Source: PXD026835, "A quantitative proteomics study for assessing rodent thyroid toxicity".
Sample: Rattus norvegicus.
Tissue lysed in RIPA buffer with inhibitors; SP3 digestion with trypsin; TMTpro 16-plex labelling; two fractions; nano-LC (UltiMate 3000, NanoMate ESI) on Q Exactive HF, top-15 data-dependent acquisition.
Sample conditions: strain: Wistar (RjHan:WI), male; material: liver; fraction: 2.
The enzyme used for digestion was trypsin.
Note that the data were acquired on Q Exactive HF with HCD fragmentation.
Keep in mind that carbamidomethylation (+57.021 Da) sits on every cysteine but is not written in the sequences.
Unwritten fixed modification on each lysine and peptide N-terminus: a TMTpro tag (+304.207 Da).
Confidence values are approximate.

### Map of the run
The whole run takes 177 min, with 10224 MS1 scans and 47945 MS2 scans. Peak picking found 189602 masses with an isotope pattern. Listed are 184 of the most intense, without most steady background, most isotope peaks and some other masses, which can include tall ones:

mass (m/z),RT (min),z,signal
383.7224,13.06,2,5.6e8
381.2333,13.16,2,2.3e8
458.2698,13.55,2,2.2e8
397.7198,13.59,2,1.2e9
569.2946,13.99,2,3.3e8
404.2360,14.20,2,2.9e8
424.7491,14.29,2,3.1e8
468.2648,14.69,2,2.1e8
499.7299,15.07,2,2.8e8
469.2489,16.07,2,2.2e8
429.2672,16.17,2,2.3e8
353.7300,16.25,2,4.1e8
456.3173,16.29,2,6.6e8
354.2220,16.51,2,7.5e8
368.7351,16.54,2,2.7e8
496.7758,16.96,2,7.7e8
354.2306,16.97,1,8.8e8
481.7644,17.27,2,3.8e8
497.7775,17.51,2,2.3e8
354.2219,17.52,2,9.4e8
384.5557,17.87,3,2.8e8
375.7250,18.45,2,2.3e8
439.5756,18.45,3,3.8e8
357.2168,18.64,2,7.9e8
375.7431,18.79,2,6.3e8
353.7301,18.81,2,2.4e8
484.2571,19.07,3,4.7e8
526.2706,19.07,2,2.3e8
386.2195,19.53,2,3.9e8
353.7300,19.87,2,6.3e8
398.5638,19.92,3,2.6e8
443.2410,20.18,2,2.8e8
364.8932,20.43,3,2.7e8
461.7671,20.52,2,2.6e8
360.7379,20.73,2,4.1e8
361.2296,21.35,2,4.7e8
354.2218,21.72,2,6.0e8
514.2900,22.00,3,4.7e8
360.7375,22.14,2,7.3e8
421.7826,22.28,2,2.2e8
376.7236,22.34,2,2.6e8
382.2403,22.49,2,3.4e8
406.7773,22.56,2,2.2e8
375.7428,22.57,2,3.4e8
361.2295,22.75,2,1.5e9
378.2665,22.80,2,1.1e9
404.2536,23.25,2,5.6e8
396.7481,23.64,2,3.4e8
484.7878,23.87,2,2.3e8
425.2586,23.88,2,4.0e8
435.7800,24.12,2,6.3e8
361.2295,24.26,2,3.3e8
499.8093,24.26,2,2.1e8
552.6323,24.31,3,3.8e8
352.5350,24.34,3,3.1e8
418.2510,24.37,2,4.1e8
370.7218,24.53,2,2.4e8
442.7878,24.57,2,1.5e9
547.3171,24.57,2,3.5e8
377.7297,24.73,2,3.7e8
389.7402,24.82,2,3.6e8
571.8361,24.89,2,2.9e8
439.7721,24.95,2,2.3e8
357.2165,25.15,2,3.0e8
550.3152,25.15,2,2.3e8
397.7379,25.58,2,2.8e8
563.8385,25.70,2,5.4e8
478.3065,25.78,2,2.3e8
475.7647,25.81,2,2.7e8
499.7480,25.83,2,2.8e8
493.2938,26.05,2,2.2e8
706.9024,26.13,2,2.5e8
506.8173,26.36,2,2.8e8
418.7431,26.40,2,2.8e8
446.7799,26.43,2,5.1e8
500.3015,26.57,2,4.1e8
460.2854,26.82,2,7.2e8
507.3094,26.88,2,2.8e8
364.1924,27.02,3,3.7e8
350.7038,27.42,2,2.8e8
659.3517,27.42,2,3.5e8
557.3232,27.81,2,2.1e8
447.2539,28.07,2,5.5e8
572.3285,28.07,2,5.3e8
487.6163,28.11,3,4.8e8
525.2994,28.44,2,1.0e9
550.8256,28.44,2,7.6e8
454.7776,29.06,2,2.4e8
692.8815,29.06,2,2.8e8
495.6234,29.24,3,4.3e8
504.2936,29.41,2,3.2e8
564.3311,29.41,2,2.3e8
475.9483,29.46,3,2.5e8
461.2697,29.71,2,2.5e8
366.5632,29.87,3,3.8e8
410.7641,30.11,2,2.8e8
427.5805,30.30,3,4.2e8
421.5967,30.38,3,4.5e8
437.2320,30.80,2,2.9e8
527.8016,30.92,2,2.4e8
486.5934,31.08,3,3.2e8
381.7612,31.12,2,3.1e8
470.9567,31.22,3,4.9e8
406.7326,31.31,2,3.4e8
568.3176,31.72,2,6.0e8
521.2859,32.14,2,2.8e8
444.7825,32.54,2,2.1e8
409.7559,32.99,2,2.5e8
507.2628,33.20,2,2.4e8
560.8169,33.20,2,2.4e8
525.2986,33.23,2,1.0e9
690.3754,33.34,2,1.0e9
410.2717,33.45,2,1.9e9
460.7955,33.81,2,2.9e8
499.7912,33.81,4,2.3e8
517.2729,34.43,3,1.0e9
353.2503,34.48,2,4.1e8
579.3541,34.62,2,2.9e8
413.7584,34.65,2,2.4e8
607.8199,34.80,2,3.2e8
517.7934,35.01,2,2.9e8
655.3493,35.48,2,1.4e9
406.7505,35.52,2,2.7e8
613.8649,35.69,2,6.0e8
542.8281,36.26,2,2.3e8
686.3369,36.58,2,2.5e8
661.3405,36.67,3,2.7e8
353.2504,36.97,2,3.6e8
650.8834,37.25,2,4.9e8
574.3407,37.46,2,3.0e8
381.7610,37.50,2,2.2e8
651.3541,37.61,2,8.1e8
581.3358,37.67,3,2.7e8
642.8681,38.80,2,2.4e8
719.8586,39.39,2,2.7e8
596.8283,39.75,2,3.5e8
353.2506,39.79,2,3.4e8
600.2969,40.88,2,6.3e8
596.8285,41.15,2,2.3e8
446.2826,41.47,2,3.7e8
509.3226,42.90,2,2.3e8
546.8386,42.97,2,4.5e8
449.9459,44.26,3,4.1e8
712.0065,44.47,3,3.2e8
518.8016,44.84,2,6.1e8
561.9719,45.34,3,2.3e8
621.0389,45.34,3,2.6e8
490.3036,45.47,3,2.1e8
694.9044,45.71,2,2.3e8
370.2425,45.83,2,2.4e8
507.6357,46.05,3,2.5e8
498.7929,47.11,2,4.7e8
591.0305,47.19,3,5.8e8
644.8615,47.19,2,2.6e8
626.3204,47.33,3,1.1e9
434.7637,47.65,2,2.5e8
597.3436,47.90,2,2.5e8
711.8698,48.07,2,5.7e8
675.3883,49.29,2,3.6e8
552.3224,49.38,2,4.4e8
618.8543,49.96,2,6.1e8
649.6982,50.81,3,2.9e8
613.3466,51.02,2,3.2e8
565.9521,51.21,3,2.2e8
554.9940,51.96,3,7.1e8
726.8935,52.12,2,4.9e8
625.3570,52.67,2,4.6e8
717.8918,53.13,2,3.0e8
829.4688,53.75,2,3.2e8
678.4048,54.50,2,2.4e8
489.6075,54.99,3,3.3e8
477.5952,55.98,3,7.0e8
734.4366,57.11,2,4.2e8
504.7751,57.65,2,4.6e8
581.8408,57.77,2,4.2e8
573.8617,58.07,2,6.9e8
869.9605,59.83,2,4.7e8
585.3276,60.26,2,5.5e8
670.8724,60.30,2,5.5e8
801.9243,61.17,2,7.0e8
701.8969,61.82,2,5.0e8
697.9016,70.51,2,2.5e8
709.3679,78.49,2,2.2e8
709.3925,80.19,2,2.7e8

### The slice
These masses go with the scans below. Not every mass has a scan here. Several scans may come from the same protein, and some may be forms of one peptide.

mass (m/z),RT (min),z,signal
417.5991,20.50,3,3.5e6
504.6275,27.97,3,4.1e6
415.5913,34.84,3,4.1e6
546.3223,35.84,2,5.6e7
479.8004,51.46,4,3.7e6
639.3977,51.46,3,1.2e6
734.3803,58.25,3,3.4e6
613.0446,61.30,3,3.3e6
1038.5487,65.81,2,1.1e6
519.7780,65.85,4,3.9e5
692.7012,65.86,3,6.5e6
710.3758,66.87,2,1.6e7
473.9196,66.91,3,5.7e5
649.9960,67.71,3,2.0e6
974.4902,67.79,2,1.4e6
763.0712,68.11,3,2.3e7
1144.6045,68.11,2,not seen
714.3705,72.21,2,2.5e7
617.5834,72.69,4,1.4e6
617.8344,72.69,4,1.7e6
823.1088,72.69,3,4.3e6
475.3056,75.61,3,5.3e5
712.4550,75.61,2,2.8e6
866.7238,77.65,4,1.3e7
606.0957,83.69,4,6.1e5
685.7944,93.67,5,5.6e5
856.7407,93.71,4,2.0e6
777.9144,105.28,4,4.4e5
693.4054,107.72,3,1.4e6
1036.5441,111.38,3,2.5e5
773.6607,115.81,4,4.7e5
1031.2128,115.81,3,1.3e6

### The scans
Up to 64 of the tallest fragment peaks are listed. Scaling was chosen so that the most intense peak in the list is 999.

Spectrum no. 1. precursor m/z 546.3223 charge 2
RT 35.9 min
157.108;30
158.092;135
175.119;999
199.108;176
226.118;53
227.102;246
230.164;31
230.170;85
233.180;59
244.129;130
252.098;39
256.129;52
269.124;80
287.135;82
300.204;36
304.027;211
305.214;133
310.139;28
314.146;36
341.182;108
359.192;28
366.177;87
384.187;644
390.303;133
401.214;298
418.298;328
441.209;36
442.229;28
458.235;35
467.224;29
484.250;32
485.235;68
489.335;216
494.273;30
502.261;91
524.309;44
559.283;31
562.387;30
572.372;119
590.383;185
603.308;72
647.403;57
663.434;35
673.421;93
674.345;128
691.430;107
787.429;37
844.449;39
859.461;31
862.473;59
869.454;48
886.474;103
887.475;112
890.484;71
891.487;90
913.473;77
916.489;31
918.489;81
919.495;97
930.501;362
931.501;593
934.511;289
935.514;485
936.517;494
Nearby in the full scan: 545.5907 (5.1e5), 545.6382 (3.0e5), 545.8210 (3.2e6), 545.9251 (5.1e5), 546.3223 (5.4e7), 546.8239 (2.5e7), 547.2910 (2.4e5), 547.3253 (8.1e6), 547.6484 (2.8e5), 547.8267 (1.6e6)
Peak annotations: 175.119 [y1+ +R]; 401.214 [y3+ +PE]; 502.261 [y4+ +T]; 603.308 [y5+ +T]; 674.345 [y6+ +A]; 418.298 [b1+ +L]; 489.335 [b2+ +A]; 590.383 [b3+ +T]; 691.430 [b4+ +T]; 157.108 [y1-H2O+]; 158.092 [y1-NH3+]; 287.135 [y2-NH3+]; 384.187 [y3-NH3+]; 484.250 [y4-H2O+]; 485.235 [y4-NH3+]; 572.372 [b3-H2O+]; 673.421 [b4-H2O+]; 390.303 [a1+]; 562.387 [a3+]; 663.434 [a4+]; 199.108 [int. TP]; 227.102 [int. PE]; 305.214 [tag ion]
Potential peptides:
1. LATTPER, probability 99%

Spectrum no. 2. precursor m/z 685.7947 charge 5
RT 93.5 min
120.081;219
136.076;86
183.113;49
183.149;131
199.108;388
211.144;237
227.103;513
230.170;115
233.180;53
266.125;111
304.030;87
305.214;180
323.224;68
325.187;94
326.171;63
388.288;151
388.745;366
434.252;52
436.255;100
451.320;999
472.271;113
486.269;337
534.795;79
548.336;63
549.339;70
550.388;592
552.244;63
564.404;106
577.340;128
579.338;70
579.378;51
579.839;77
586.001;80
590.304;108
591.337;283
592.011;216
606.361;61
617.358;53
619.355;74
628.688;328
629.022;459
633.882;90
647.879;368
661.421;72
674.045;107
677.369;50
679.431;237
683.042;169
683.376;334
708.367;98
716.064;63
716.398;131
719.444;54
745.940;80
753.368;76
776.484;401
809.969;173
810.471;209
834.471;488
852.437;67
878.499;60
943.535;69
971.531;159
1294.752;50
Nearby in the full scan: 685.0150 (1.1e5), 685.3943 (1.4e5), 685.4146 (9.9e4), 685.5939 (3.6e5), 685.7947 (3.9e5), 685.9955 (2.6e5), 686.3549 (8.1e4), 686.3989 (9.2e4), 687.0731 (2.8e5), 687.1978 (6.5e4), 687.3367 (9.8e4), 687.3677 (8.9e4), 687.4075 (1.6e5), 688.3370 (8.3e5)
Peak annotations: 451.320 [y1+ +K]; 550.388 [y2+ +V]; 679.431 [y3+ +E]; 776.484 [y4+ +P]; 388.745 [y4++]; 436.255 [b1+ +M]; 549.339 [b2+ +I]; 606.361 [b3+ +G]; 719.444 [b4+ +L]; 834.471 [b5+ +D]; 971.531 [b6+ +H]; 486.269 [b6++]; 534.795 [b7++ +P]; 591.337 [b8++ +L]; 1294.752 [b9+ +I]; 647.879 [b9++]; 745.940 [b11++ +PV]; 809.969 [b12++ +Q]; 878.499 [b13++ +H]; 586.001 [b13+++]; 628.688 [b14+++ +Q]; 683.042 [b15+++ +Y]; 716.064 [b16+++ +V]; 661.421 [y3-H2O+]; 943.535 [a6+]; 183.149 [int. PL-CO]; 199.108 [int. PE-CO]; 211.144 [int. PL]; 227.103 [int. PE]; 266.125 [int. QH]; 325.187 [int. PVQ]; 326.171 [int. PEV]; 590.304 [int. PVQHQ]; 753.368 [int. PVQHQY]; 136.076 [imm Y]; 305.214 [tag ion]; 629.022 [b14+++ M+1]; 683.376 [b15+++ M+1]; 716.398 [b16+++ M+1]; 810.471 [b12++ M+1]
Potential peptides:
1. MIGLDHPLIPVQHQYVVTSTIPEVK with an M+2 precursor, probability 99%

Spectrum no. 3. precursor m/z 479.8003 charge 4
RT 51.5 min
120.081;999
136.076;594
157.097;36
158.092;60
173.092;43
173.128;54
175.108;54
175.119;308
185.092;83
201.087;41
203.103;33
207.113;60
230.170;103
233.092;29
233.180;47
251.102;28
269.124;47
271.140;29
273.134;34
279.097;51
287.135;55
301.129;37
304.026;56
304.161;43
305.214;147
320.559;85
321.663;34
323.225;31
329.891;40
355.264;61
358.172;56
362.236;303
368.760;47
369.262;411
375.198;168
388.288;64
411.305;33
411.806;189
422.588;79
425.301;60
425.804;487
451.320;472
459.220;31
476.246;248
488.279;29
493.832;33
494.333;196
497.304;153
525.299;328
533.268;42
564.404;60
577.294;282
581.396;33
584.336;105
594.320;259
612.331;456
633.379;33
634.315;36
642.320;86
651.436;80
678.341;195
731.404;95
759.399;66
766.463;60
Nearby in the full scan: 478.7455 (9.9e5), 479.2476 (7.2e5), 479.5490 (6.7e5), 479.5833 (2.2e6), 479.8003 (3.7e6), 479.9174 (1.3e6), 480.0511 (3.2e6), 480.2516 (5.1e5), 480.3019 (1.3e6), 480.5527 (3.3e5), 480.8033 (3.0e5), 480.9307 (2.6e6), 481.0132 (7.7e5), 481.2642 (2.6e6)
Peak annotations: 451.320 [y1+ +K]; 564.404 [y2+ +I]; 651.436 [y3+ +S]; 766.463 [y4+ +D]; 369.262 [b1++ +K]; 425.804 [b2++ +I]; 494.333 [b3++ +H]; 329.891 [b3+++]; 633.379 [b5++ +YD]; 422.588 [b5+++]; 136.076 [imm Y]; 305.214 [tag ion]
Potential peptides:
1. KIHYDSIK, probability 99%

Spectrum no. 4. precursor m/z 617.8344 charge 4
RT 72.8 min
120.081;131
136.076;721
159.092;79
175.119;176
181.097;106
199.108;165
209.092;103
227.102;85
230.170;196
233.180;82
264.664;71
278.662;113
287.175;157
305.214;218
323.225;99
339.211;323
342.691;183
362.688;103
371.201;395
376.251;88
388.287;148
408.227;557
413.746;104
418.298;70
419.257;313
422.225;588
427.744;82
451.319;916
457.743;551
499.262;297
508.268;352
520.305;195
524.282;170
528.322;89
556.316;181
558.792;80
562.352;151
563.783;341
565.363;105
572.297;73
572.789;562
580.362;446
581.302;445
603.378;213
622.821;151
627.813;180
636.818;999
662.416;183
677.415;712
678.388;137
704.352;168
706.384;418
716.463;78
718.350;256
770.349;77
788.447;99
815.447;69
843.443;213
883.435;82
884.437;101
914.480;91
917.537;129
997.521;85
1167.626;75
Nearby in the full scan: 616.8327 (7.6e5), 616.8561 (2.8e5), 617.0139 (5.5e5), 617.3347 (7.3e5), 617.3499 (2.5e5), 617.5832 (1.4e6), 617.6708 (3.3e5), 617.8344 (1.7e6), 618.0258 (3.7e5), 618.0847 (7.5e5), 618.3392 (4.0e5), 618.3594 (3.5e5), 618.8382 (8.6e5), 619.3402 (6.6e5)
Peak annotations: 451.319 [y1+ +K]; 580.362 [y2+ +E]; 677.415 [y3+ +P]; 339.211 [y3++]; 520.305 [b2+ +TN]; 706.384 [b3+ +W]; 843.443 [b4+ +H]; 422.225 [b4++]; 914.480 [b5+ +A]; 457.743 [b5++]; 508.268 [b6++ +T]; 572.789 [b7++ +E]; 636.818 [b8++ +Q]; 718.350 [b9++ +Y]; 562.352 [y2-H2O+]; 788.447 [y4-H2O+]; 997.521 [b6-H2O+]; 499.262 [b6-H2O++]; 563.783 [b7-H2O++]; 627.813 [b8-H2O++]; 678.388 [a3+]; 815.447 [a4+]; 199.108 [int. EP-CO]; 209.092 [int. EP-H2O]; 227.102 [int. EP]; 136.076 [imm Y]; 159.092 [imm W]; 305.214 [tag ion]
Potential peptides:
1. TNWHATEQYIIEPEK with an M+1 precursor, probability 98%

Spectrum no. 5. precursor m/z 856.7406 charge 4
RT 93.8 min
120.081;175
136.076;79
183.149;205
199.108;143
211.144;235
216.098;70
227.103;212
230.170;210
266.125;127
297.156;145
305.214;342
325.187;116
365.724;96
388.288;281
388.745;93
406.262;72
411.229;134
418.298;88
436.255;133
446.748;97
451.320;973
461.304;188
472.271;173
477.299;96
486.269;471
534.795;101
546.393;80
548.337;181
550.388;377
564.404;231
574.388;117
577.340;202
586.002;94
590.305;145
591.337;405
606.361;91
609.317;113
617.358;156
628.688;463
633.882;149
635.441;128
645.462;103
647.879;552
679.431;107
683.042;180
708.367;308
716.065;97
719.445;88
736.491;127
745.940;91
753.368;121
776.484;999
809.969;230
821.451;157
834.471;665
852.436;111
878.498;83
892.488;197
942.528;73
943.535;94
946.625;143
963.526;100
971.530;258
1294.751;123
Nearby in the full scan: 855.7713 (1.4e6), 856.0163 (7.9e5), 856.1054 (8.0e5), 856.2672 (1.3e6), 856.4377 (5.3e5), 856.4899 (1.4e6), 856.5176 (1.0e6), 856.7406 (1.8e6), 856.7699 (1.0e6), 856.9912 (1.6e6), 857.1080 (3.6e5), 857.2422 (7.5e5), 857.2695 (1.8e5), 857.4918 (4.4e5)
Peak annotations: 451.320 [y1+ +K]; 550.388 [y2+ +V]; 679.431 [y3+ +E]; 776.484 [y4+ +P]; 388.745 [y4++]; 436.255 [b1+ +M]; 606.361 [b3+ +IG]; 719.445 [b4+ +L]; 834.471 [b5+ +D]; 971.530 [b6+ +H]; 486.269 [b6++]; 534.795 [b7++ +P]; 591.337 [b8++ +L]; 1294.751 [b9+ +I]; 647.879 [b9++]; 745.940 [b11++ +PV]; 809.969 [b12++ +Q]; 878.498 [b13++ +H]; 586.002 [b13+++]; 942.528 [b14++ +Q]; 628.688 [b14+++]; 683.042 [b15+++ +Y]; 716.065 [b16+++ +V]; 943.535 [a6+]; 183.149 [int. PL-CO]; 199.108 [int. PE-CO]; 211.144 [int. PL]; 227.103 [int. PE]; 266.125 [int. QH]; 325.187 [int. PVQ]; 590.305 [int. PVQHQ]; 753.368 [int. PVQHQY]; 136.076 [imm Y]; 305.214 [tag ion]
Potential peptides:
1. MIGLDHPLIPVQHQYVVTSTIPEVK with an M+1 precursor, probability 99%

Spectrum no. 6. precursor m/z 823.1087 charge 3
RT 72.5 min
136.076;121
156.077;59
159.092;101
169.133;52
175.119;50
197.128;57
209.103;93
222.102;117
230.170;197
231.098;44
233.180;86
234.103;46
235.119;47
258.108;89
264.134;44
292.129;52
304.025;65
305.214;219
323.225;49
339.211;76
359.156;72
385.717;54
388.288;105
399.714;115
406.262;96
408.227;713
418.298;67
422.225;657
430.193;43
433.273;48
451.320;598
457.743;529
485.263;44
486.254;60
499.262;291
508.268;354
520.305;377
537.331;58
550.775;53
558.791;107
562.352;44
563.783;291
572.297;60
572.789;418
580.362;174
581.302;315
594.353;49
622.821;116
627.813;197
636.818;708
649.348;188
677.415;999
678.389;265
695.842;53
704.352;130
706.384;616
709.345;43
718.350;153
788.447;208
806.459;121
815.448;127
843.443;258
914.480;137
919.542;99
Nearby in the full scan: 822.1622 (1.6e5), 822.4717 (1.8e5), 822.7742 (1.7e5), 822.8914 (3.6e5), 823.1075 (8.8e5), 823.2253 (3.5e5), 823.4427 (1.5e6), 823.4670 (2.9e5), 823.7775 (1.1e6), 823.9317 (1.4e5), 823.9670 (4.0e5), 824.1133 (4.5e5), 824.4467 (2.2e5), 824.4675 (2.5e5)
Peak annotations: 451.320 [y1+ +K]; 580.362 [y2+ +E]; 677.415 [y3+ +P]; 339.211 [y3++]; 806.459 [y4+ +E]; 919.542 [y5+ +I]; 406.262 [b1+ +T]; 520.305 [b2+ +N]; 706.384 [b3+ +W]; 843.443 [b4+ +H]; 422.225 [b4++]; 914.480 [b5+ +A]; 457.743 [b5++]; 508.268 [b6++ +T]; 572.789 [b7++ +E]; 636.818 [b8++ +Q]; 718.350 [b9++ +Y]; 562.352 [y2-H2O+]; 788.447 [y4-H2O+]; 499.262 [b6-H2O++]; 563.783 [b7-H2O++]; 627.813 [b8-H2O++]; 709.345 [b9-H2O++]; 678.389 [a3+]; 815.448 [a4+]; 209.103 [int. HA]; 231.098 [int. TE]; 258.108 [int. EQ]; 264.134 [int. QY-CO]; 292.129 [int. QY]; 359.156 [int. TEQ]; 430.193 [int. ATEQ]; 136.076 [imm Y]; 159.092 [imm W]; 305.214 [tag ion]
Potential peptides:
1. TNWHATEQYIIEPEK, probability 99%

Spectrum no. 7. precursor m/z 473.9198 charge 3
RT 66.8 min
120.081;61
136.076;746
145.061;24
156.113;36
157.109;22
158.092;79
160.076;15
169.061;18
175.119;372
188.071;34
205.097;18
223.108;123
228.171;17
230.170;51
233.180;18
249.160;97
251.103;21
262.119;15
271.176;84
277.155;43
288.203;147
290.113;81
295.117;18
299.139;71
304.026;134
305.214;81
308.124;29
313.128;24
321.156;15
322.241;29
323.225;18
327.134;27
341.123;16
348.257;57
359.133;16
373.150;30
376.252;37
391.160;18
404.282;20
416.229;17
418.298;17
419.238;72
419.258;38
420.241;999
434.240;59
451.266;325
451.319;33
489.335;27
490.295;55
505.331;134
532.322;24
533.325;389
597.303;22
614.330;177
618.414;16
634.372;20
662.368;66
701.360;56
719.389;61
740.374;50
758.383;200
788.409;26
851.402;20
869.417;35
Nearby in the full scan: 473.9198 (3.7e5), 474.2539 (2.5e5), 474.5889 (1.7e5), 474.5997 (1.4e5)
Peak annotations: 175.119 [y1+ +R]; 288.203 [y2+ +L]; 451.266 [y3+ +Y]; 614.330 [y4+ +Y]; 701.360 [y5+ +S]; 758.383 [y6+ +G]; 420.241 [b1+ +D]; 533.325 [b2+ +L]; 662.368 [b3+ +E]; 719.389 [b4+ +G]; 157.109 [y1-H2O+]; 158.092 [y1-NH3+]; 271.176 [y2-NH3+]; 434.240 [y3-NH3+]; 597.303 [y4-NH3+]; 740.374 [y6-H2O+]; 869.417 [y7-H2O+]; 788.409 [b5-H2O+]; 505.331 [a2+]; 634.372 [a3+]; 145.061 [int. GS]; 223.108 [int. SY-CO]; 249.160 [int. YL-CO]; 251.103 [int. SY]; 277.155 [int. YL]; 290.113 [int. GSY-H2O]; 299.139 [int. YY-CO]; 308.124 [int. GSY]; 327.134 [int. YY]; 136.076 [imm Y]; 305.214 [tag ion]
Potential peptides:
1. DLEGSYYLR, probability 99%

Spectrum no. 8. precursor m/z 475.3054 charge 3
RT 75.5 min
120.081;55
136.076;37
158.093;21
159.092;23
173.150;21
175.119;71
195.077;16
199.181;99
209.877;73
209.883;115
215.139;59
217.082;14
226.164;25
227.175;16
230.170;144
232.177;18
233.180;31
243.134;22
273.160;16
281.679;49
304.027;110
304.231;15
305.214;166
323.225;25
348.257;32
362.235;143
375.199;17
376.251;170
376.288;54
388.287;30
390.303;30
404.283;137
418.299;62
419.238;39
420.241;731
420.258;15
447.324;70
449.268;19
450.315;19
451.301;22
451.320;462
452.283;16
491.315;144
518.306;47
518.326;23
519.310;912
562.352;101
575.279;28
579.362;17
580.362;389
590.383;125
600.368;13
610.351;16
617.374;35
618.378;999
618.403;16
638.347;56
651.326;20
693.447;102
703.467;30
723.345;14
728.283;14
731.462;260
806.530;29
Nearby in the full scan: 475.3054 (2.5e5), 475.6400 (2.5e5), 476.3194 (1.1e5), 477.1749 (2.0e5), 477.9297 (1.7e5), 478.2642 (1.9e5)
Peak annotations: 451.320 [y1+ +K]; 226.164 [y1++]; 580.362 [y2+ +E]; 693.447 [y3+ +L]; 806.530 [y4+ +L]; 420.241 [b1+ +D]; 519.310 [b2+ +V]; 618.378 [b3+ +V]; 731.462 [b4+ +L]; 562.352 [y2-H2O+]; 281.679 [y2-H2O++]; 600.368 [b3-H2O+]; 491.315 [a2+]; 590.383 [a3+]; 703.467 [a4+]; 199.181 [int. LL-CO]; 215.139 [int. LE-CO]; 227.175 [int. LL]; 243.134 [int. LE]; 305.214 [tag ion]
Potential peptides:
1. DVVLLEK, probability 98%

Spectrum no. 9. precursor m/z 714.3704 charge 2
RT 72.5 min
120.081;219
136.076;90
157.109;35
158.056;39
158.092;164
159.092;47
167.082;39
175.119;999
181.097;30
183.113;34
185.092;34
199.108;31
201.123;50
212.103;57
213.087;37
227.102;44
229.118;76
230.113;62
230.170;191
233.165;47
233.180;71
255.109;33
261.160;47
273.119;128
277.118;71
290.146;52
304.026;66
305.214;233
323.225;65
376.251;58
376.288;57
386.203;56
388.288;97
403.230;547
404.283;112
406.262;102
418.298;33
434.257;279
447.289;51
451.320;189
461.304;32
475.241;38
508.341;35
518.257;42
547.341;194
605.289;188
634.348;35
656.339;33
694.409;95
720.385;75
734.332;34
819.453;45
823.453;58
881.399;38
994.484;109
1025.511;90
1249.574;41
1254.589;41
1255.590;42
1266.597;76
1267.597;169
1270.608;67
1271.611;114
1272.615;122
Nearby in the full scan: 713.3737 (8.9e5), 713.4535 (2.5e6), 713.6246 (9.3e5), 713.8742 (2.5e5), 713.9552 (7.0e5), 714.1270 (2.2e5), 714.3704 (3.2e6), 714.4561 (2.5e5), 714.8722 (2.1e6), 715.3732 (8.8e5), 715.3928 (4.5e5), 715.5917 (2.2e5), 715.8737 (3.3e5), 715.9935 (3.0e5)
Peak annotations: 175.119 [y1+ +R]; 290.146 [y2+ +D]; 403.230 [y3+ +L]; 518.257 [y4+ +D]; 605.289 [y5+ +S]; 734.332 [y6+ +E]; 881.399 [y7+ +F]; 994.484 [y8+ +L]; 434.257 [b1+ +E]; 547.341 [b2+ +L]; 694.409 [b3+ +F]; 823.453 [b4+ +E]; 1025.511 [b6+ +SD]; 157.109 [y1-H2O+]; 158.092 [y1-NH3+]; 273.119 [y2-NH3+]; 386.203 [y3-NH3+]; 406.262 [a1+]; 201.123 [int. DL-CO]; 229.118 [int. DL]; 233.165 [int. LF-CO]; 261.160 [int. LF]; 277.118 [int. FE]; 120.081 [imm F]; 305.214 [tag ion]
Potential peptides:
1. ELFESDLDR, probability 99%

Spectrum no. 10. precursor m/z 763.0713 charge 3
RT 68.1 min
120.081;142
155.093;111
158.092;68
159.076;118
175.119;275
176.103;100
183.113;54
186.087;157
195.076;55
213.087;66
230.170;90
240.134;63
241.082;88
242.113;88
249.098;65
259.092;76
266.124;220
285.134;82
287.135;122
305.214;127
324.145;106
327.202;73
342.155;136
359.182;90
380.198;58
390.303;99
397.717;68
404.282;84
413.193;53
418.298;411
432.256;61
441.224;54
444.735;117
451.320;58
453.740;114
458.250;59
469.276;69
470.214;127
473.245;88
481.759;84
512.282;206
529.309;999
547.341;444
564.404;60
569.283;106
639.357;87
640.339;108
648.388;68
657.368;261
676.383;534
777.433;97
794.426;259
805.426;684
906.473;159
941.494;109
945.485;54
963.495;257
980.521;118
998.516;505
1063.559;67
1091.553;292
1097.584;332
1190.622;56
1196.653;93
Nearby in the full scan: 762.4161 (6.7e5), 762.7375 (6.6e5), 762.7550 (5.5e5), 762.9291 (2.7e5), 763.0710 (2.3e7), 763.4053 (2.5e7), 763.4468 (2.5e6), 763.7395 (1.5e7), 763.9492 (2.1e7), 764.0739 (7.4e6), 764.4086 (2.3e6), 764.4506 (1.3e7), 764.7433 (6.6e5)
Peak annotations: 175.119 [y1+ +R]; 432.256 [y4+ +GSI]; 529.309 [y5+ +P]; 657.368 [y6+ +Q]; 794.426 [y7+ +H]; 397.717 [y7++]; 941.494 [y8+ +F]; 998.516 [y9+ +G]; 1097.584 [y10+ +V]; 1196.653 [y11+ +V]; 418.298 [b1+ +L]; 547.341 [b2+ +E]; 676.383 [b3+ +E]; 805.426 [b4+ +E]; 906.473 [b5+ +T]; 963.495 [b6+ +G]; 1091.553 [b7+ +Q]; 1190.622 [b8+ +V]; 158.092 [y1-NH3+]; 512.282 [y5-NH3+]; 639.357 [y6-H2O+]; 640.339 [y6-NH3+]; 945.485 [b6-H2O+]; 390.303 [a1+]; 648.388 [a3+]; 777.433 [a4+]; 1063.559 [a7+]; 159.076 [int. TG]; 186.087 [int. GQ]; 241.082 [int. EE-H2O]; 242.113 [int. PGS]; 259.092 [int. EE]; 266.124 [int. HQ]; 285.134 [int. FH]; 287.135 [int. TGQ]; 327.202 [int. QVV]; 342.155 [int. GFH]; 413.193 [int. FHQ]; 441.224 [int. VGFH]; 470.214 [int. GFHQ]; 120.081 [imm F]; 305.214 [tag ion]
Potential peptides:
1. LEEETGQVVGFHQPGSIR, probability 99%

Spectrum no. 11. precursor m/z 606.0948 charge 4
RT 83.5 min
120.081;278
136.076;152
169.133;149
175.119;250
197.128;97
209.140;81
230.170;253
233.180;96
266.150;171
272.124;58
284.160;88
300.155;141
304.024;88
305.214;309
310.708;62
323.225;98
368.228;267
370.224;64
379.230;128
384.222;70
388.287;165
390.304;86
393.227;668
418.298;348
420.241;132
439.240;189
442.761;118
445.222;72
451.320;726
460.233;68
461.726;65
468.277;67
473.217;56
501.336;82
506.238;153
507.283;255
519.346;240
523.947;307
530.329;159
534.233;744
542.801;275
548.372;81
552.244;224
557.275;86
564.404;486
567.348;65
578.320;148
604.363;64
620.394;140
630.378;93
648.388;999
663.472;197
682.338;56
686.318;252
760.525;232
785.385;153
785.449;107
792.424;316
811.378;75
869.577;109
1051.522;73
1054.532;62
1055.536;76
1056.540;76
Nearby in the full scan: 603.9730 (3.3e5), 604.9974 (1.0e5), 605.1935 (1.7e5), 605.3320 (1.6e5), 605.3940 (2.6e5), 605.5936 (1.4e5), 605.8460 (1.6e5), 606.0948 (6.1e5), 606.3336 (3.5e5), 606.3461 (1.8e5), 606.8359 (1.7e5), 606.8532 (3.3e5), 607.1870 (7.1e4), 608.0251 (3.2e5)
Peak annotations: 451.320 [y1+ +K]; 564.404 [y2+ +L]; 663.472 [y3+ +V]; 760.525 [y4+ +P]; 418.298 [b1+ +I]; 519.346 [b2+ +T]; 648.388 [b3+ +E]; 785.449 [b4+ +H]; 393.227 [b4++]; 442.761 [b5++ +V]; 507.283 [b6++ +E]; 542.801 [b7++ +A]; 578.320 [b8++ +A]; 501.336 [b2-H2O+]; 630.378 [b3-H2O+]; 384.222 [b4-H2O++]; 390.304 [a1+]; 620.394 [a3+]; 169.133 [int. VP-CO]; 197.128 [int. VP]; 272.124 [int. EAA]; 300.155 [int. VEA]; 305.214 [tag ion]
Potential peptides:
1. ITEHVEAAMEM[Oxidation]VPVLK, probability 45%
2. ITEHVEAAM[Oxidation]EMVPVLK, probability 45%

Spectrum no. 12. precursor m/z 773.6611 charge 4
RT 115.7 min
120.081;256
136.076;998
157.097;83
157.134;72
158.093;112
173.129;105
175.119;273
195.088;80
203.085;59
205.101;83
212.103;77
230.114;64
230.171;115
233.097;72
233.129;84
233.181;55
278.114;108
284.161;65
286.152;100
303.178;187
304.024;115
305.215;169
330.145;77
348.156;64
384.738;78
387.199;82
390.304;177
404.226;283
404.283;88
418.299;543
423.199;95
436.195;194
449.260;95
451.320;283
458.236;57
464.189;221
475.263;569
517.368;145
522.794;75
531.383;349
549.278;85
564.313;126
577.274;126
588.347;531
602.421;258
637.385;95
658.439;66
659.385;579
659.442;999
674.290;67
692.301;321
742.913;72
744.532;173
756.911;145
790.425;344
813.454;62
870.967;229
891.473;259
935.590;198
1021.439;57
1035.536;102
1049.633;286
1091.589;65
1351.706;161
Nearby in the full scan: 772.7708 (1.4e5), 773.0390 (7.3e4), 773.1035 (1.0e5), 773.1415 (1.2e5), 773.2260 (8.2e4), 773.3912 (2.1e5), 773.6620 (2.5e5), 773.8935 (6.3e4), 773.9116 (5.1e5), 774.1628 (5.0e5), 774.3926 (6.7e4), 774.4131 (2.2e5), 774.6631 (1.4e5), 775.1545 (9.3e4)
Peak annotations: 175.119 [y1+ +R]; 303.178 [y3+ +GA]; 404.226 [y4+ +T]; 475.263 [y5+ +A]; 588.347 [y6+ +L]; 659.385 [y7+ +A]; 790.425 [y8+ +M]; 891.473 [y9+ +T]; 1091.589 [y11+ +SL]; 1351.706 [y13+ +PY]; 418.299 [b1+ +I]; 531.383 [b2+ +L]; 602.421 [b3+ +A]; 659.442 [b4+ +G]; 935.590 [b6+ +LY]; 1049.633 [b7+ +N]; 756.911 [b12++]; 813.454 [b13++ +I]; 870.967 [b14++ +D]; 158.093 [y1-NH3+]; 286.152 [y3-NH3+]; 387.199 [y4-NH3+]; 458.236 [y5-NH3+]; 1035.536 [b17-H2O++]; 390.304 [a1+]; 195.088 [int. GH]; 203.085 [int. MA]; 205.101 [int. TM-CO]; 212.103 [int. NP]; 230.114 [int. ATG]; 233.097 [int. TM]; 278.114 [int. YN]; 330.145 [int. PYS-H2O]; 348.156 [int. PYS]; 423.199 [int. DGHI]; 464.189 [int. PGDGH]; 577.274 [int. PGDGHI]; 136.076 [imm Y]; 305.215 [tag ion]
Potential peptides:
1. ILAGLYNPGDGHIDPYSLTMALATGAR, probability 99%

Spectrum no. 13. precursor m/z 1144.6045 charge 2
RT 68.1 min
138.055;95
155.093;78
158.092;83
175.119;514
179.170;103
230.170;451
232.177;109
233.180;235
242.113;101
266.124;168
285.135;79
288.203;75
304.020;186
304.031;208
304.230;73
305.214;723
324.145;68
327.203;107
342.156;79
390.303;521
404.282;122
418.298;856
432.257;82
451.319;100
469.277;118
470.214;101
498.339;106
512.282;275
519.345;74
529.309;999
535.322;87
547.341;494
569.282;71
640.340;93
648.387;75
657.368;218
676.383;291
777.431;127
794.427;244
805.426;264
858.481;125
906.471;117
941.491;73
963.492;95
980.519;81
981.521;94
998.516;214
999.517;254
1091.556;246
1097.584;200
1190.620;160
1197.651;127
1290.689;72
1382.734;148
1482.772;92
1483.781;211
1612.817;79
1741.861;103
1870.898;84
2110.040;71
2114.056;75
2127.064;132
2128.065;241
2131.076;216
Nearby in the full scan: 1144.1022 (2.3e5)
Peak annotations: 175.119 [y1+ +R]; 288.203 [y2+ +I]; 432.257 [y4+ +GS]; 529.309 [y5+ +P]; 657.368 [y6+ +Q]; 794.427 [y7+ +H]; 941.491 [y8+ +F]; 998.516 [y9+ +G]; 1097.584 [y10+ +V]; 1482.772 [y14+]; 418.298 [b1+ +L]; 547.341 [b2+ +E]; 676.383 [b3+ +E]; 805.426 [b4+ +E]; 906.471 [b5+ +T]; 963.492 [b6+ +G]; 1091.556 [b7+ +Q]; 1190.620 [b8+ +V]; 158.092 [y1-NH3+]; 512.282 [y5-NH3+]; 640.340 [y6-NH3+]; 1612.817 [b12-H2O+]; 1741.861 [b13-NH3+]; 390.303 [a1+]; 519.345 [a2+]; 648.387 [a3+]; 777.431 [a4+]; 242.113 [int. PGS]; 266.124 [int. HQ]; 285.135 [int. FH]; 327.203 [int. QVV]; 342.156 [int. GFH]; 470.214 [int. GFHQ]; 305.214 [tag ion]; 999.517 [y9+ M+1]; 1483.781 [y14+ M+1]
Potential peptides:
1. LEEETGQVVGFHQPGSIR with an M+1 precursor, probability 99%

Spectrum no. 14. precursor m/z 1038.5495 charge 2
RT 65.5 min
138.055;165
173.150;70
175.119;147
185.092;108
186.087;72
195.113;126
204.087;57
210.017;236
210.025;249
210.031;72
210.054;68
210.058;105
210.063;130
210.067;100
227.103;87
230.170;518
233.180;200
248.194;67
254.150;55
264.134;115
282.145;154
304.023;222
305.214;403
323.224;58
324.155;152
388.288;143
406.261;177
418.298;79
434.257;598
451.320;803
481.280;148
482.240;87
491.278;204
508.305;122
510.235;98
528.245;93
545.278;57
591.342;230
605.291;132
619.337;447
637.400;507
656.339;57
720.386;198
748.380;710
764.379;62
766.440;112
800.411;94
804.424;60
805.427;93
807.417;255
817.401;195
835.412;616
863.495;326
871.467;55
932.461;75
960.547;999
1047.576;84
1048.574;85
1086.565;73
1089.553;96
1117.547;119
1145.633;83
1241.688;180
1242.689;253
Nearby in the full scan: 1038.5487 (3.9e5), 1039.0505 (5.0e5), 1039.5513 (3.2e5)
Peak annotations: 451.320 [y1+ +K]; 637.400 [y2+ +W]; 766.440 [y3+ +E]; 863.495 [y4+ +P]; 960.547 [y5+ +P]; 1047.576 [y6+ +S]; 1241.688 [y8+ +PP]; 434.257 [b1+ +E]; 491.278 [b2+ +G]; 619.337 [b3+ +Q]; 748.380 [b4+ +E]; 835.412 [b5+ +S]; 932.461 [b6+ +P]; 817.401 [b5-H2O+]; 406.261 [a1+]; 591.342 [a3+]; 720.386 [a4+]; 807.417 [a5+]; 185.092 [int. SP]; 186.087 [int. GQ]; 195.113 [int. PP]; 227.103 [int. PE]; 264.134 [int. SPP-H2O]; 282.145 [int. SPP]; 324.155 [int. PPE]; 510.235 [int. PPEW]; 605.291 [int. PPSPPE]; 305.214 [tag ion]; 1048.574 [y6+ M+1]; 1242.689 [y8+ M+1]
Potential peptides:
1. EGQESPPSPPEWK, probability 99%

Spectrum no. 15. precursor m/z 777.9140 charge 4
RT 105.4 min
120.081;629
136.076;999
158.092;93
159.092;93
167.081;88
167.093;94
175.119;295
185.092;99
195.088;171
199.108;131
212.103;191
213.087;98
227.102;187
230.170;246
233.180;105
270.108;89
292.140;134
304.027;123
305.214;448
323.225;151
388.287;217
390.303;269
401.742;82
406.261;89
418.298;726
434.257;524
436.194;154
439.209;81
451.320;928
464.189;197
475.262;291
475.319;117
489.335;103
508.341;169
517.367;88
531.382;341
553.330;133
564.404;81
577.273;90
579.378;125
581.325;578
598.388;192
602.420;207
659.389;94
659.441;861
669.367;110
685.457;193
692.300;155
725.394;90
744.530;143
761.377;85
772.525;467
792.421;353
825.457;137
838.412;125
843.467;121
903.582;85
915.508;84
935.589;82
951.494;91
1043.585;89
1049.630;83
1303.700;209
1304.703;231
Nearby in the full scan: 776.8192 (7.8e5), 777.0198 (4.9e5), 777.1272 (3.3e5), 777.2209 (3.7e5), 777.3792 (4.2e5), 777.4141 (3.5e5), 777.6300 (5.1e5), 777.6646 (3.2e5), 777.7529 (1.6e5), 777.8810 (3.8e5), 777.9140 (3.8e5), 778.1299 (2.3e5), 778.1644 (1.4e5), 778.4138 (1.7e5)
Peak annotations: 175.119 [y1+ +R]; 475.262 [y5+]; 659.389 [y7+ +AL]; 418.298 [b1+ +I]; 531.382 [b2+ +L]; 602.420 [b3+ +A]; 659.441 [b4+ +G]; 772.525 [b5+ +L]; 935.589 [b6+ +Y]; 1049.630 [b7+ +N]; 158.092 [y1-NH3+]; 843.467 [y9-CH4SO+]; 1043.585 [y11-CH4SO+]; 1303.700 [y13-CH4SO+]; 390.303 [a1+]; 744.530 [a5+]; 270.108 [int. PGD]; 464.189 [int. PGDGH]; 577.273 [int. PGDGHI]; 136.076 [imm Y]; 305.214 [tag ion]; 1304.703 [y13-CH4SO+ M+1]
Potential peptides:
1. ILAGLYNPGDGHIDPYSLTM[Oxidation]ALATGAR with an M+1 precursor, probability 90%

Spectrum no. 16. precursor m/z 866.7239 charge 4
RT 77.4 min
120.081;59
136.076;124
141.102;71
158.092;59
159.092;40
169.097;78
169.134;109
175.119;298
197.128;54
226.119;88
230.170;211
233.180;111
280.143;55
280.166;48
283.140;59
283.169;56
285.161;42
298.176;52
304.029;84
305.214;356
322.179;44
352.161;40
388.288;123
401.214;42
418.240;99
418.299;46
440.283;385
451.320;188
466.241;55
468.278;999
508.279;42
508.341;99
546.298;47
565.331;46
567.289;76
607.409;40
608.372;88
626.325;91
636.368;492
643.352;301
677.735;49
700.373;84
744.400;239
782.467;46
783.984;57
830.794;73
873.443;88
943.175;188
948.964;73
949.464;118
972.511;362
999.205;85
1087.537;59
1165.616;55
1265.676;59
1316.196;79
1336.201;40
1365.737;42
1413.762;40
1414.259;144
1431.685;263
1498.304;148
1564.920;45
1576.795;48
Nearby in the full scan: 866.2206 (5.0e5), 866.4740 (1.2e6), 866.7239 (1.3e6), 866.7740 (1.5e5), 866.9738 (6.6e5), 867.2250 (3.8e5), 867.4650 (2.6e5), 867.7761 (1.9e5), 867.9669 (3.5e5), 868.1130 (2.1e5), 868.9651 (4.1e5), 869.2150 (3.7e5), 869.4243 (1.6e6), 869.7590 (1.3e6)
Peak annotations: 175.119 [y1+ +R]; 418.240 [y4+ +GSV]; 546.298 [y5+ +Q]; 643.352 [y6+ +P]; 322.179 [y6++]; 744.400 [y7+ +T]; 873.443 [y8+ +E]; 972.511 [y9+ +V]; 1087.537 [y10+ +D]; 1431.685 [y13+ +GTW]; 948.964 [y17++]; 1413.762 [y23++]; 468.278 [b1+ +Y]; 565.331 [b2+ +P]; 636.368 [b3+ +A]; 677.735 [b13+++]; 830.794 [b17+++]; 158.092 [y1-NH3+]; 401.214 [y4-NH3+]; 626.325 [y6-NH3+]; 440.283 [a1+]; 608.372 [a3+]; 141.102 [int. PA-CO]; 169.097 [int. PA]; 169.134 [int. PV-CO]; 197.128 [int. PV]; 226.119 [int. PQ]; 280.166 [int. PVT-H2O]; 283.140 [int. PQG]; 298.176 [int. PVT]; 466.241 [int. PRPD]; 136.076 [imm Y]; 159.092 [imm W]; 305.214 [tag ion]; 949.464 [y17++ M+1]; 1414.259 [y23++ M+1]
Potential peptides:
1. YPAPVTSLKPRPDGTWDVETPQGSVR with an M+2 precursor, probability 99%

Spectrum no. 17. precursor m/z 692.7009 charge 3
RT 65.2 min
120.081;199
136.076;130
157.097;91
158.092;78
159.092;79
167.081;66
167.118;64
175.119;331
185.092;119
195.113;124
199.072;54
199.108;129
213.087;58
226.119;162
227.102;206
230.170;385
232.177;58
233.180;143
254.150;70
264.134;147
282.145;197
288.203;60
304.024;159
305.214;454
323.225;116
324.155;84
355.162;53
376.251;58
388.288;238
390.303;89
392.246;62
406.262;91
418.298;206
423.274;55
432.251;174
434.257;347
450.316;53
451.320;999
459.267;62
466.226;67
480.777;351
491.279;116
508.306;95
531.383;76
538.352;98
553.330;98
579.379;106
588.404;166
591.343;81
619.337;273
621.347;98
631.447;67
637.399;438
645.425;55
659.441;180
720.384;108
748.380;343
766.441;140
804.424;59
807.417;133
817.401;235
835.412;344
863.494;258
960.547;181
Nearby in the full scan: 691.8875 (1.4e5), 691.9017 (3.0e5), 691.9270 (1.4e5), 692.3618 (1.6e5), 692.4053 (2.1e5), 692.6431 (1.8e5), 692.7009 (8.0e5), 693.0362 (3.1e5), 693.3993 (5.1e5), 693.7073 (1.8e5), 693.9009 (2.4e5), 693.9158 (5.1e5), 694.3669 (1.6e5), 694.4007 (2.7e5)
The same neutral mass as scan 14, in a different charge state and at about the same time. Shared peaks include that scan's b3+, b4+, b5+, y1+, y2+, y3+, y4+ and y5+.
Peak annotations: 451.320 [y1+ +K]; 637.399 [y2+ +W]; 766.441 [y3+ +E]; 863.494 [y4+ +P]; 432.251 [y4++]; 960.547 [y5+ +P]; 480.777 [y5++]; 621.347 [y8++ +PPS]; 434.257 [b1+ +E]; 491.279 [b2+ +G]; 619.337 [b3+ +Q]; 748.380 [b4+ +E]; 835.412 [b5+ +S]; 720.384 [y10-H2O++]; 817.401 [b5-H2O+]; 406.262 [a1+]; 591.343 [a3+]; 807.417 [a5+]; 157.097 [int. SP-CO]; 167.081 [int. SP-H2O]; 167.118 [int. PP-CO]; 185.092 [int. SP]; 195.113 [int. PP]; 199.108 [int. PE-CO]; 227.102 [int. PE]; 264.134 [int. SPP-H2O]; 282.145 [int. SPP]; 324.155 [int. PPE]; 159.092 [imm W]; 305.214 [tag ion]
Potential peptides:
1. EGQESPPSPPEWK, probability 99%

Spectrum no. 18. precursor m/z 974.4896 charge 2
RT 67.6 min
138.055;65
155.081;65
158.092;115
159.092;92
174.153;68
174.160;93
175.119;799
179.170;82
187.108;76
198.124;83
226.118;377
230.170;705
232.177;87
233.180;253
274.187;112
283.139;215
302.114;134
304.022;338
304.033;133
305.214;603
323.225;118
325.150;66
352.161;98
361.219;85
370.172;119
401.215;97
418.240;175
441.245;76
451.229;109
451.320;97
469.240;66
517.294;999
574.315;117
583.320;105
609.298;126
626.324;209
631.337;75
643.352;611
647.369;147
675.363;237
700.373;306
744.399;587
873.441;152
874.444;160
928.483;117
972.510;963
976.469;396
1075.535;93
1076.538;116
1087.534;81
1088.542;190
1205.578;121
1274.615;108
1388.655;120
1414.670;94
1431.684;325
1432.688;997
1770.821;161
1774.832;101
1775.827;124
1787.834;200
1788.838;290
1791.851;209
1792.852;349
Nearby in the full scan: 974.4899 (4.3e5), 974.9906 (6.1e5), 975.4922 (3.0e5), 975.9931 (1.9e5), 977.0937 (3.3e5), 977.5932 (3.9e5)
Peak annotations: 175.119 [y1+ +R]; 274.187 [y2+ +V]; 361.219 [y3+ +S]; 418.240 [y4+ +G]; 643.352 [y6+ +PQ]; 744.399 [y7+ +T]; 873.441 [y8+ +E]; 972.510 [y9+ +V]; 1087.534 [y10+ +D]; 1431.684 [y13+ +GTW]; 517.294 [b2+ +PD]; 574.315 [b3+ +G]; 675.363 [b4+ +T]; 976.469 [b6+ +WD]; 1075.535 [b7+ +V]; 158.092 [y1-NH3+]; 401.215 [y4-NH3+]; 626.324 [y6-NH3+]; 1414.670 [y13-NH3+]; 647.369 [a4+]; 187.108 [int. SV]; 198.124 [int. PQ-CO]; 226.118 [int. PQ]; 283.139 [int. PQG]; 302.114 [int. WD]; 370.172 [int. PQGS]; 469.240 [int. PQGSV]; 159.092 [imm W]; 305.214 [tag ion]; 874.444 [y8+ M+1]; 1076.538 [b7+ M+1]
Potential peptides:
1. PDGTWDVETPQGSVR, probability 99%

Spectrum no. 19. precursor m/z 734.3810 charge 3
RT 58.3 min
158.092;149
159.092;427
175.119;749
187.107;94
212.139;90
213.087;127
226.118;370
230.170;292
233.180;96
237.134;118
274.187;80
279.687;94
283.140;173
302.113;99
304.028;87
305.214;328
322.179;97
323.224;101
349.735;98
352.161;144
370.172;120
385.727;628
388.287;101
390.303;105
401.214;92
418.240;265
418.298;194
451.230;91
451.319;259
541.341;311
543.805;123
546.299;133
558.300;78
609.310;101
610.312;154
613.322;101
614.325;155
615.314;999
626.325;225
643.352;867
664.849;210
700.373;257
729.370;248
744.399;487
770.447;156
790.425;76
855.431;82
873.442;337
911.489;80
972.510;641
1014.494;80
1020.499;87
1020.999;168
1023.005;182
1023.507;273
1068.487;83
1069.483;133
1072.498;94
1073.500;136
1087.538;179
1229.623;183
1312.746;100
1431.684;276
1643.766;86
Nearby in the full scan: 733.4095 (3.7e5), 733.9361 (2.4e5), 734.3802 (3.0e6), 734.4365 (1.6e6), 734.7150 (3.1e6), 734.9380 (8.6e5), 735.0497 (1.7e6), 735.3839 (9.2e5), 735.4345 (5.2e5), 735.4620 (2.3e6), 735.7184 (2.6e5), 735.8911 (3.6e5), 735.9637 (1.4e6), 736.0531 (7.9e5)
Relative to scan 18, the neutral mass is about 253.16 Da heavier. The peaks in common include that scan's y2+, y4+, y6+, y7+, y8+, y9+, y10+ and y13+. Moved by the same mass: that scan's b2+ to 770.447 (b4+ here), b6+ to 1229.623 (b8+ here).
Peak annotations: 175.119 [y1+ +R]; 274.187 [y2+ +V]; 418.240 [y4+ +GS]; 546.299 [y5+ +Q]; 643.352 [y6+ +P]; 322.179 [y6++]; 744.399 [y7+ +T]; 873.442 [y8+ +E]; 972.510 [y9+ +V]; 1087.538 [y10+ +D]; 1431.684 [y13+ +GTW]; 1643.766 [y15+ +PD]; 279.687 [b2++ +PR]; 770.447 [b4+ +PD]; 385.727 [b4++]; 1229.623 [b8+]; 615.314 [b8++]; 664.849 [b9++ +V]; 729.370 [b10++ +E]; 158.092 [y1-NH3+]; 401.214 [y4-NH3+]; 626.325 [y6-NH3+]; 855.431 [y8-H2O+]; 541.341 [b2-NH3+]; 911.489 [b6-NH3+]; 187.107 [int. SV]; 213.087 [int. PD]; 226.118 [int. PQ]; 283.140 [int. PQG]; 302.113 [int. WD]; 370.172 [int. PQGS]; 159.092 [imm W]; 305.214 [tag ion]
Potential peptides:
1. PRPDGTWDVETPQGSVR, probability 99%

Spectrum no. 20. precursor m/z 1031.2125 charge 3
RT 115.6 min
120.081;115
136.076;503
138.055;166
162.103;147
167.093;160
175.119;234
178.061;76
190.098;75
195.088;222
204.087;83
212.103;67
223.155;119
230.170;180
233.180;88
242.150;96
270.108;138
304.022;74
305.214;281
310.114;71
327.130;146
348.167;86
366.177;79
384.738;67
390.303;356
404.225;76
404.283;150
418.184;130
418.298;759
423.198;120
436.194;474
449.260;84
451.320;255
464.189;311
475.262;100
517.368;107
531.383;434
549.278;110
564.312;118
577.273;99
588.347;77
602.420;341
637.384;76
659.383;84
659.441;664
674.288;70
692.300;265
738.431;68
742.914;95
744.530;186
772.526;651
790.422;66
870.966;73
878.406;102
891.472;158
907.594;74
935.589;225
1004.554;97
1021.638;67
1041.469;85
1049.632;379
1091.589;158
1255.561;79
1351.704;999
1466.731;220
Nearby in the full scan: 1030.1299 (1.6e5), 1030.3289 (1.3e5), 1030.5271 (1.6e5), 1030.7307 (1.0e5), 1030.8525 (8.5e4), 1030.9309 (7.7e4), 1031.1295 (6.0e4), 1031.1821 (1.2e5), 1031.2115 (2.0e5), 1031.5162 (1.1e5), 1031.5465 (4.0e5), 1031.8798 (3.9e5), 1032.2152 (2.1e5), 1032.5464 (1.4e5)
Same neutral mass as scan 12, at another charge and at about the same time. The peaks in common include scan 12's y4+, y5+, y6+, y7+, y8+, y9+, y11+ and y13+.
Peak annotations: 175.119 [y1+ +R]; 404.225 [y4+ +TGA]; 475.262 [y5+ +A]; 588.347 [y6+ +L]; 659.383 [y7+ +A]; 790.422 [y8+ +M]; 891.472 [y9+ +T]; 1004.554 [y10+ +L]; 1091.589 [y11+ +S]; 1351.704 [y13+ +PY]; 1466.731 [y14+ +D]; 418.298 [b1+ +I]; 531.383 [b2+ +L]; 602.420 [b3+ +A]; 659.441 [b4+ +G]; 772.526 [b5+ +L]; 935.589 [b6+ +Y]; 1049.632 [b7+ +N]; 870.966 [b14++]; 390.303 [a1+]; 744.530 [a5+]; 907.594 [a6+]; 1021.638 [a7+]; 167.093 [int. GH-CO]; 195.088 [int. GH]; 212.103 [int. NP]; 242.150 [int. LAG]; 270.108 [int. PGD]; 310.114 [int. DGH]; 327.130 [int. PGDG]; 366.177 [int. HID]; 423.198 [int. DGHI]; 464.189 [int. PGDGH]; 577.273 [int. PGDGHI]; 136.076 [imm Y]; 305.214 [tag ion]
Potential peptides:
1. ILAGLYNPGDGHIDPYSLTMALATGAR, probability 99%

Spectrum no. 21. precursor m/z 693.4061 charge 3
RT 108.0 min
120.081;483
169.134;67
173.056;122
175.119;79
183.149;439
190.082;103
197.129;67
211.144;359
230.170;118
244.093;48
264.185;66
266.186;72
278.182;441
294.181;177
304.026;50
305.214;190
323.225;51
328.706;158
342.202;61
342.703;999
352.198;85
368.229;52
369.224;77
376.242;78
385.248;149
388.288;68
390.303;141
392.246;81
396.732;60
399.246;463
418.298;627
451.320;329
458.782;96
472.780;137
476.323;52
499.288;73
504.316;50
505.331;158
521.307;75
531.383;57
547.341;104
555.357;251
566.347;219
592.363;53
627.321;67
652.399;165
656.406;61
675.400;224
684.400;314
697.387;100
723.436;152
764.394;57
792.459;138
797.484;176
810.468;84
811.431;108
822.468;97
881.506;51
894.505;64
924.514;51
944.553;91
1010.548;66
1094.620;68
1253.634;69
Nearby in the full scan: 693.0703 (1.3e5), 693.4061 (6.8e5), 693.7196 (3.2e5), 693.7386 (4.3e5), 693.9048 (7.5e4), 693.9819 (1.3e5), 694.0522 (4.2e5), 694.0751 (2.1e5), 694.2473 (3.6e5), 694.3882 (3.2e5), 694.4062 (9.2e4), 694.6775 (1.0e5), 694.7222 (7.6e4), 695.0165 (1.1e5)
Peak annotations: 451.320 [y1+ +K]; 566.347 [y2+ +D]; 697.387 [y3+ +M]; 811.431 [y4+ +N]; 924.514 [y5+ +L]; 418.298 [b1+ +I]; 555.357 [b2+ +H]; 278.182 [b2++]; 684.400 [b3+ +E]; 342.703 [b3++]; 797.484 [b4+ +L]; 399.246 [b4++]; 944.553 [b5+ +F]; 472.780 [b5++]; 521.307 [b6++ +P]; 390.303 [a1+]; 656.406 [a3+]; 183.149 [int. PL-CO]; 211.144 [int. PL]; 120.081 [imm F]; 305.214 [tag ion]
Potential peptides:
1. IHELFPLLNMDK, probability 99%

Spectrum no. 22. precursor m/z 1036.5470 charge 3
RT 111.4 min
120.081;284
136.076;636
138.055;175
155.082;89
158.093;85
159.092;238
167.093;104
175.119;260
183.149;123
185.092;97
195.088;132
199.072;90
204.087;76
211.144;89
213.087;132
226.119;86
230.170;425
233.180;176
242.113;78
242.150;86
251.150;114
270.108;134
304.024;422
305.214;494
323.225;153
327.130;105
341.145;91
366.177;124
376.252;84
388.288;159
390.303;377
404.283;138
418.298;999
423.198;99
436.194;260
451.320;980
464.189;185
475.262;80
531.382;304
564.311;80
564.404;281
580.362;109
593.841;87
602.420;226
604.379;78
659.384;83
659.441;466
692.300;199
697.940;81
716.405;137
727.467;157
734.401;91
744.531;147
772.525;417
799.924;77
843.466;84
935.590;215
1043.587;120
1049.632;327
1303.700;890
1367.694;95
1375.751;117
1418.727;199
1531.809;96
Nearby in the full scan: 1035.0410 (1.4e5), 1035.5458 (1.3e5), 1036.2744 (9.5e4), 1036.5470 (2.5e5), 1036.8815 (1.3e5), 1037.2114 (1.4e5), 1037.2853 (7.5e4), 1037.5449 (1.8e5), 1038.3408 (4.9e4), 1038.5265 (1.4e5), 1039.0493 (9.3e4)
Against scan 20, this peptide measures about 16.00 Da heavier. Recurring here: that scan's b3+, b4+, b5+, b6+, b7+, y1+, y5+ and y7+. Moved by the same mass: scan 20's y13+ to 1367.694.
Peak annotations: 175.119 [y1+ +R]; 475.262 [y5+]; 659.384 [y7+ +AL]; 1367.694 [y13+]; 418.298 [b1+ +I]; 531.382 [b2+ +L]; 602.420 [b3+ +A]; 659.441 [b4+ +G]; 772.525 [b5+ +L]; 935.590 [b6+ +Y]; 1049.632 [b7+ +N]; 1375.751 [b11+]; 158.093 [y1-NH3+]; 843.466 [y9-CH4SO+]; 1043.587 [y11-CH4SO+]; 1303.700 [y13-CH4SO+]; 1418.727 [y14-CH4SO+]; 1531.809 [y15-CH4SO+]; 390.303 [a1+]; 744.531 [a5+]; 242.150 [int. LAG]; 270.108 [int. PGD]; 327.130 [int. PGDG]; 366.177 [int. HID]; 423.198 [int. DGHI]; 464.189 [int. PGDGH]; 136.076 [imm Y]; 305.214 [tag ion]
Potential peptides:
1. ILAGLYNPGDGHIDPYSLTM[Oxidation]ALATGAR, probability 90%

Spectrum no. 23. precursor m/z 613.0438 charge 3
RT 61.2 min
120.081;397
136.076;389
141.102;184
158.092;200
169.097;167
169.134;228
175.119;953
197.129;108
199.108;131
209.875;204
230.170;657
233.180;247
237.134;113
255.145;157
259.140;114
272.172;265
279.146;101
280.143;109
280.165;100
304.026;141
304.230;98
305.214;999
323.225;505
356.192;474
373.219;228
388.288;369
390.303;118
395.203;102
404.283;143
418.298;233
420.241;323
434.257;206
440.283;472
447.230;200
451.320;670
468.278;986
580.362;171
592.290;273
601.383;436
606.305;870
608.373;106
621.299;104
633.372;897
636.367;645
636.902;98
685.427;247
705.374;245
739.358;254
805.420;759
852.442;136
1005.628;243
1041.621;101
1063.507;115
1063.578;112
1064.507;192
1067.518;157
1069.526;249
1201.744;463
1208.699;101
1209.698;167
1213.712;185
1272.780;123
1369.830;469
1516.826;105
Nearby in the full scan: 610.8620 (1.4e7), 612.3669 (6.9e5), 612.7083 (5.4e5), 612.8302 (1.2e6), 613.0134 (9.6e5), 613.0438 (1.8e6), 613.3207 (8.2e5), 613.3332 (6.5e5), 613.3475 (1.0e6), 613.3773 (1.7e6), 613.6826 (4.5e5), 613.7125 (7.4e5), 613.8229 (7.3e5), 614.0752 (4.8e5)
Peak annotations: 175.119 [y1+ +R]; 272.172 [y2+ +P]; 1005.628 [y6+]; 601.383 [y8++ +PV]; 636.902 [y9++ +A]; 685.427 [y10++ +P]; 468.278 [b1+ +Y]; 636.367 [b3+ +PA]; 158.092 [y1-NH3+]; 255.145 [y2-NH3+]; 440.283 [a1+]; 608.373 [a3+]; 136.076 [imm Y]; 305.214 [tag ion]
Potential peptides:
1. YPAPVTSLKPR, probability 99%

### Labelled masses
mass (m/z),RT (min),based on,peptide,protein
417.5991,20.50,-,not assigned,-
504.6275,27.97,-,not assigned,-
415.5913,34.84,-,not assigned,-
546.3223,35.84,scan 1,LATTPER,Dmgdh
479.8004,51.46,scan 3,KIHYDSIK,Dmgdh
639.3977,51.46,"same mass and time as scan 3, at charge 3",KIHYDSIK,Dmgdh
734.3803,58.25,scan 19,PRPDGTWDVETPQGSVR,Dmgdh
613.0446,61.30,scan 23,YPAPVTSLKPR,Dmgdh
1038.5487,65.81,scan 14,EGQESPPSPPEWK,Dmgdh
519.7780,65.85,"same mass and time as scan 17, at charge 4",EGQESPPSPPEWK,Dmgdh
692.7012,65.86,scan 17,EGQESPPSPPEWK,Dmgdh
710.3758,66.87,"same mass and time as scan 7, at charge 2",DLEGSYYLR,Dmgdh
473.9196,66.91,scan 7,DLEGSYYLR,Dmgdh
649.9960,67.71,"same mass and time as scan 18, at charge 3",PDGTWDVETPQGSVR,Dmgdh
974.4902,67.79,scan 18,PDGTWDVETPQGSVR,Dmgdh
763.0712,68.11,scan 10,LEEETGQVVGFHQPGSIR,Dmgdh
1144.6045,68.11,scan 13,LEEETGQVVGFHQPGSIR with an M+1 precursor,Dmgdh
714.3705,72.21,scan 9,ELFESDLDR,Dmgdh
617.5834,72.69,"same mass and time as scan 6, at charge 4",TNWHATEQYIIEPEK,Dmgdh
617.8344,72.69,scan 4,TNWHATEQYIIEPEK with an M+1 precursor,Dmgdh
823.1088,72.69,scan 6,TNWHATEQYIIEPEK,Dmgdh
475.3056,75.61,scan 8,DVVLLEK,Dmgdh
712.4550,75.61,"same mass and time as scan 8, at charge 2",DVVLLEK,Dmgdh
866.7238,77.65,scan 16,YPAPVTSLKPRPDGTWDVETPQGSVR with an M+2 precursor,Dmgdh
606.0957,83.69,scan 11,ITEHVEAAMEM[Oxidation]VPVLK (site uncertain),Dmgdh
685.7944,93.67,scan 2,MIGLDHPLIPVQHQYVVTSTIPEVK with an M+2 precursor,Dmgdh
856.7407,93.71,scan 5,MIGLDHPLIPVQHQYVVTSTIPEVK with an M+1 precursor,Dmgdh
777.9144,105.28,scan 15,ILAGLYNPGDGHIDPYSLTM[Oxidation]ALATGAR with an M+1 precursor,Dmgdh
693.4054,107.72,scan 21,IHELFPLLNMDK,Dmgdh
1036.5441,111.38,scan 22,ILAGLYNPGDGHIDPYSLTM[Oxidation]ALATGAR,Dmgdh
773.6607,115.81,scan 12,ILAGLYNPGDGHIDPYSLTMALATGAR,Dmgdh
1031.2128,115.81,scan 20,ILAGLYNPGDGHIDPYSLTMALATGAR,Dmgdh

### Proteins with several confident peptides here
- Scans 1, 2, 3, 4, 5, 6, 7, 8, 9, 10, 11, 12, 13, 14, 15, 16, 17, 18, 19, 20, 21, 22 and 23: 16 peptides of Dimethylglycine dehydrogenase, mitochondrial (Dmgdh, Q63342). These scans cover residues 28-40, 68-74, 100-107, 112-136, 147-200, 208-233, 251-275, 286-294 and 329-353 of its 857 residues.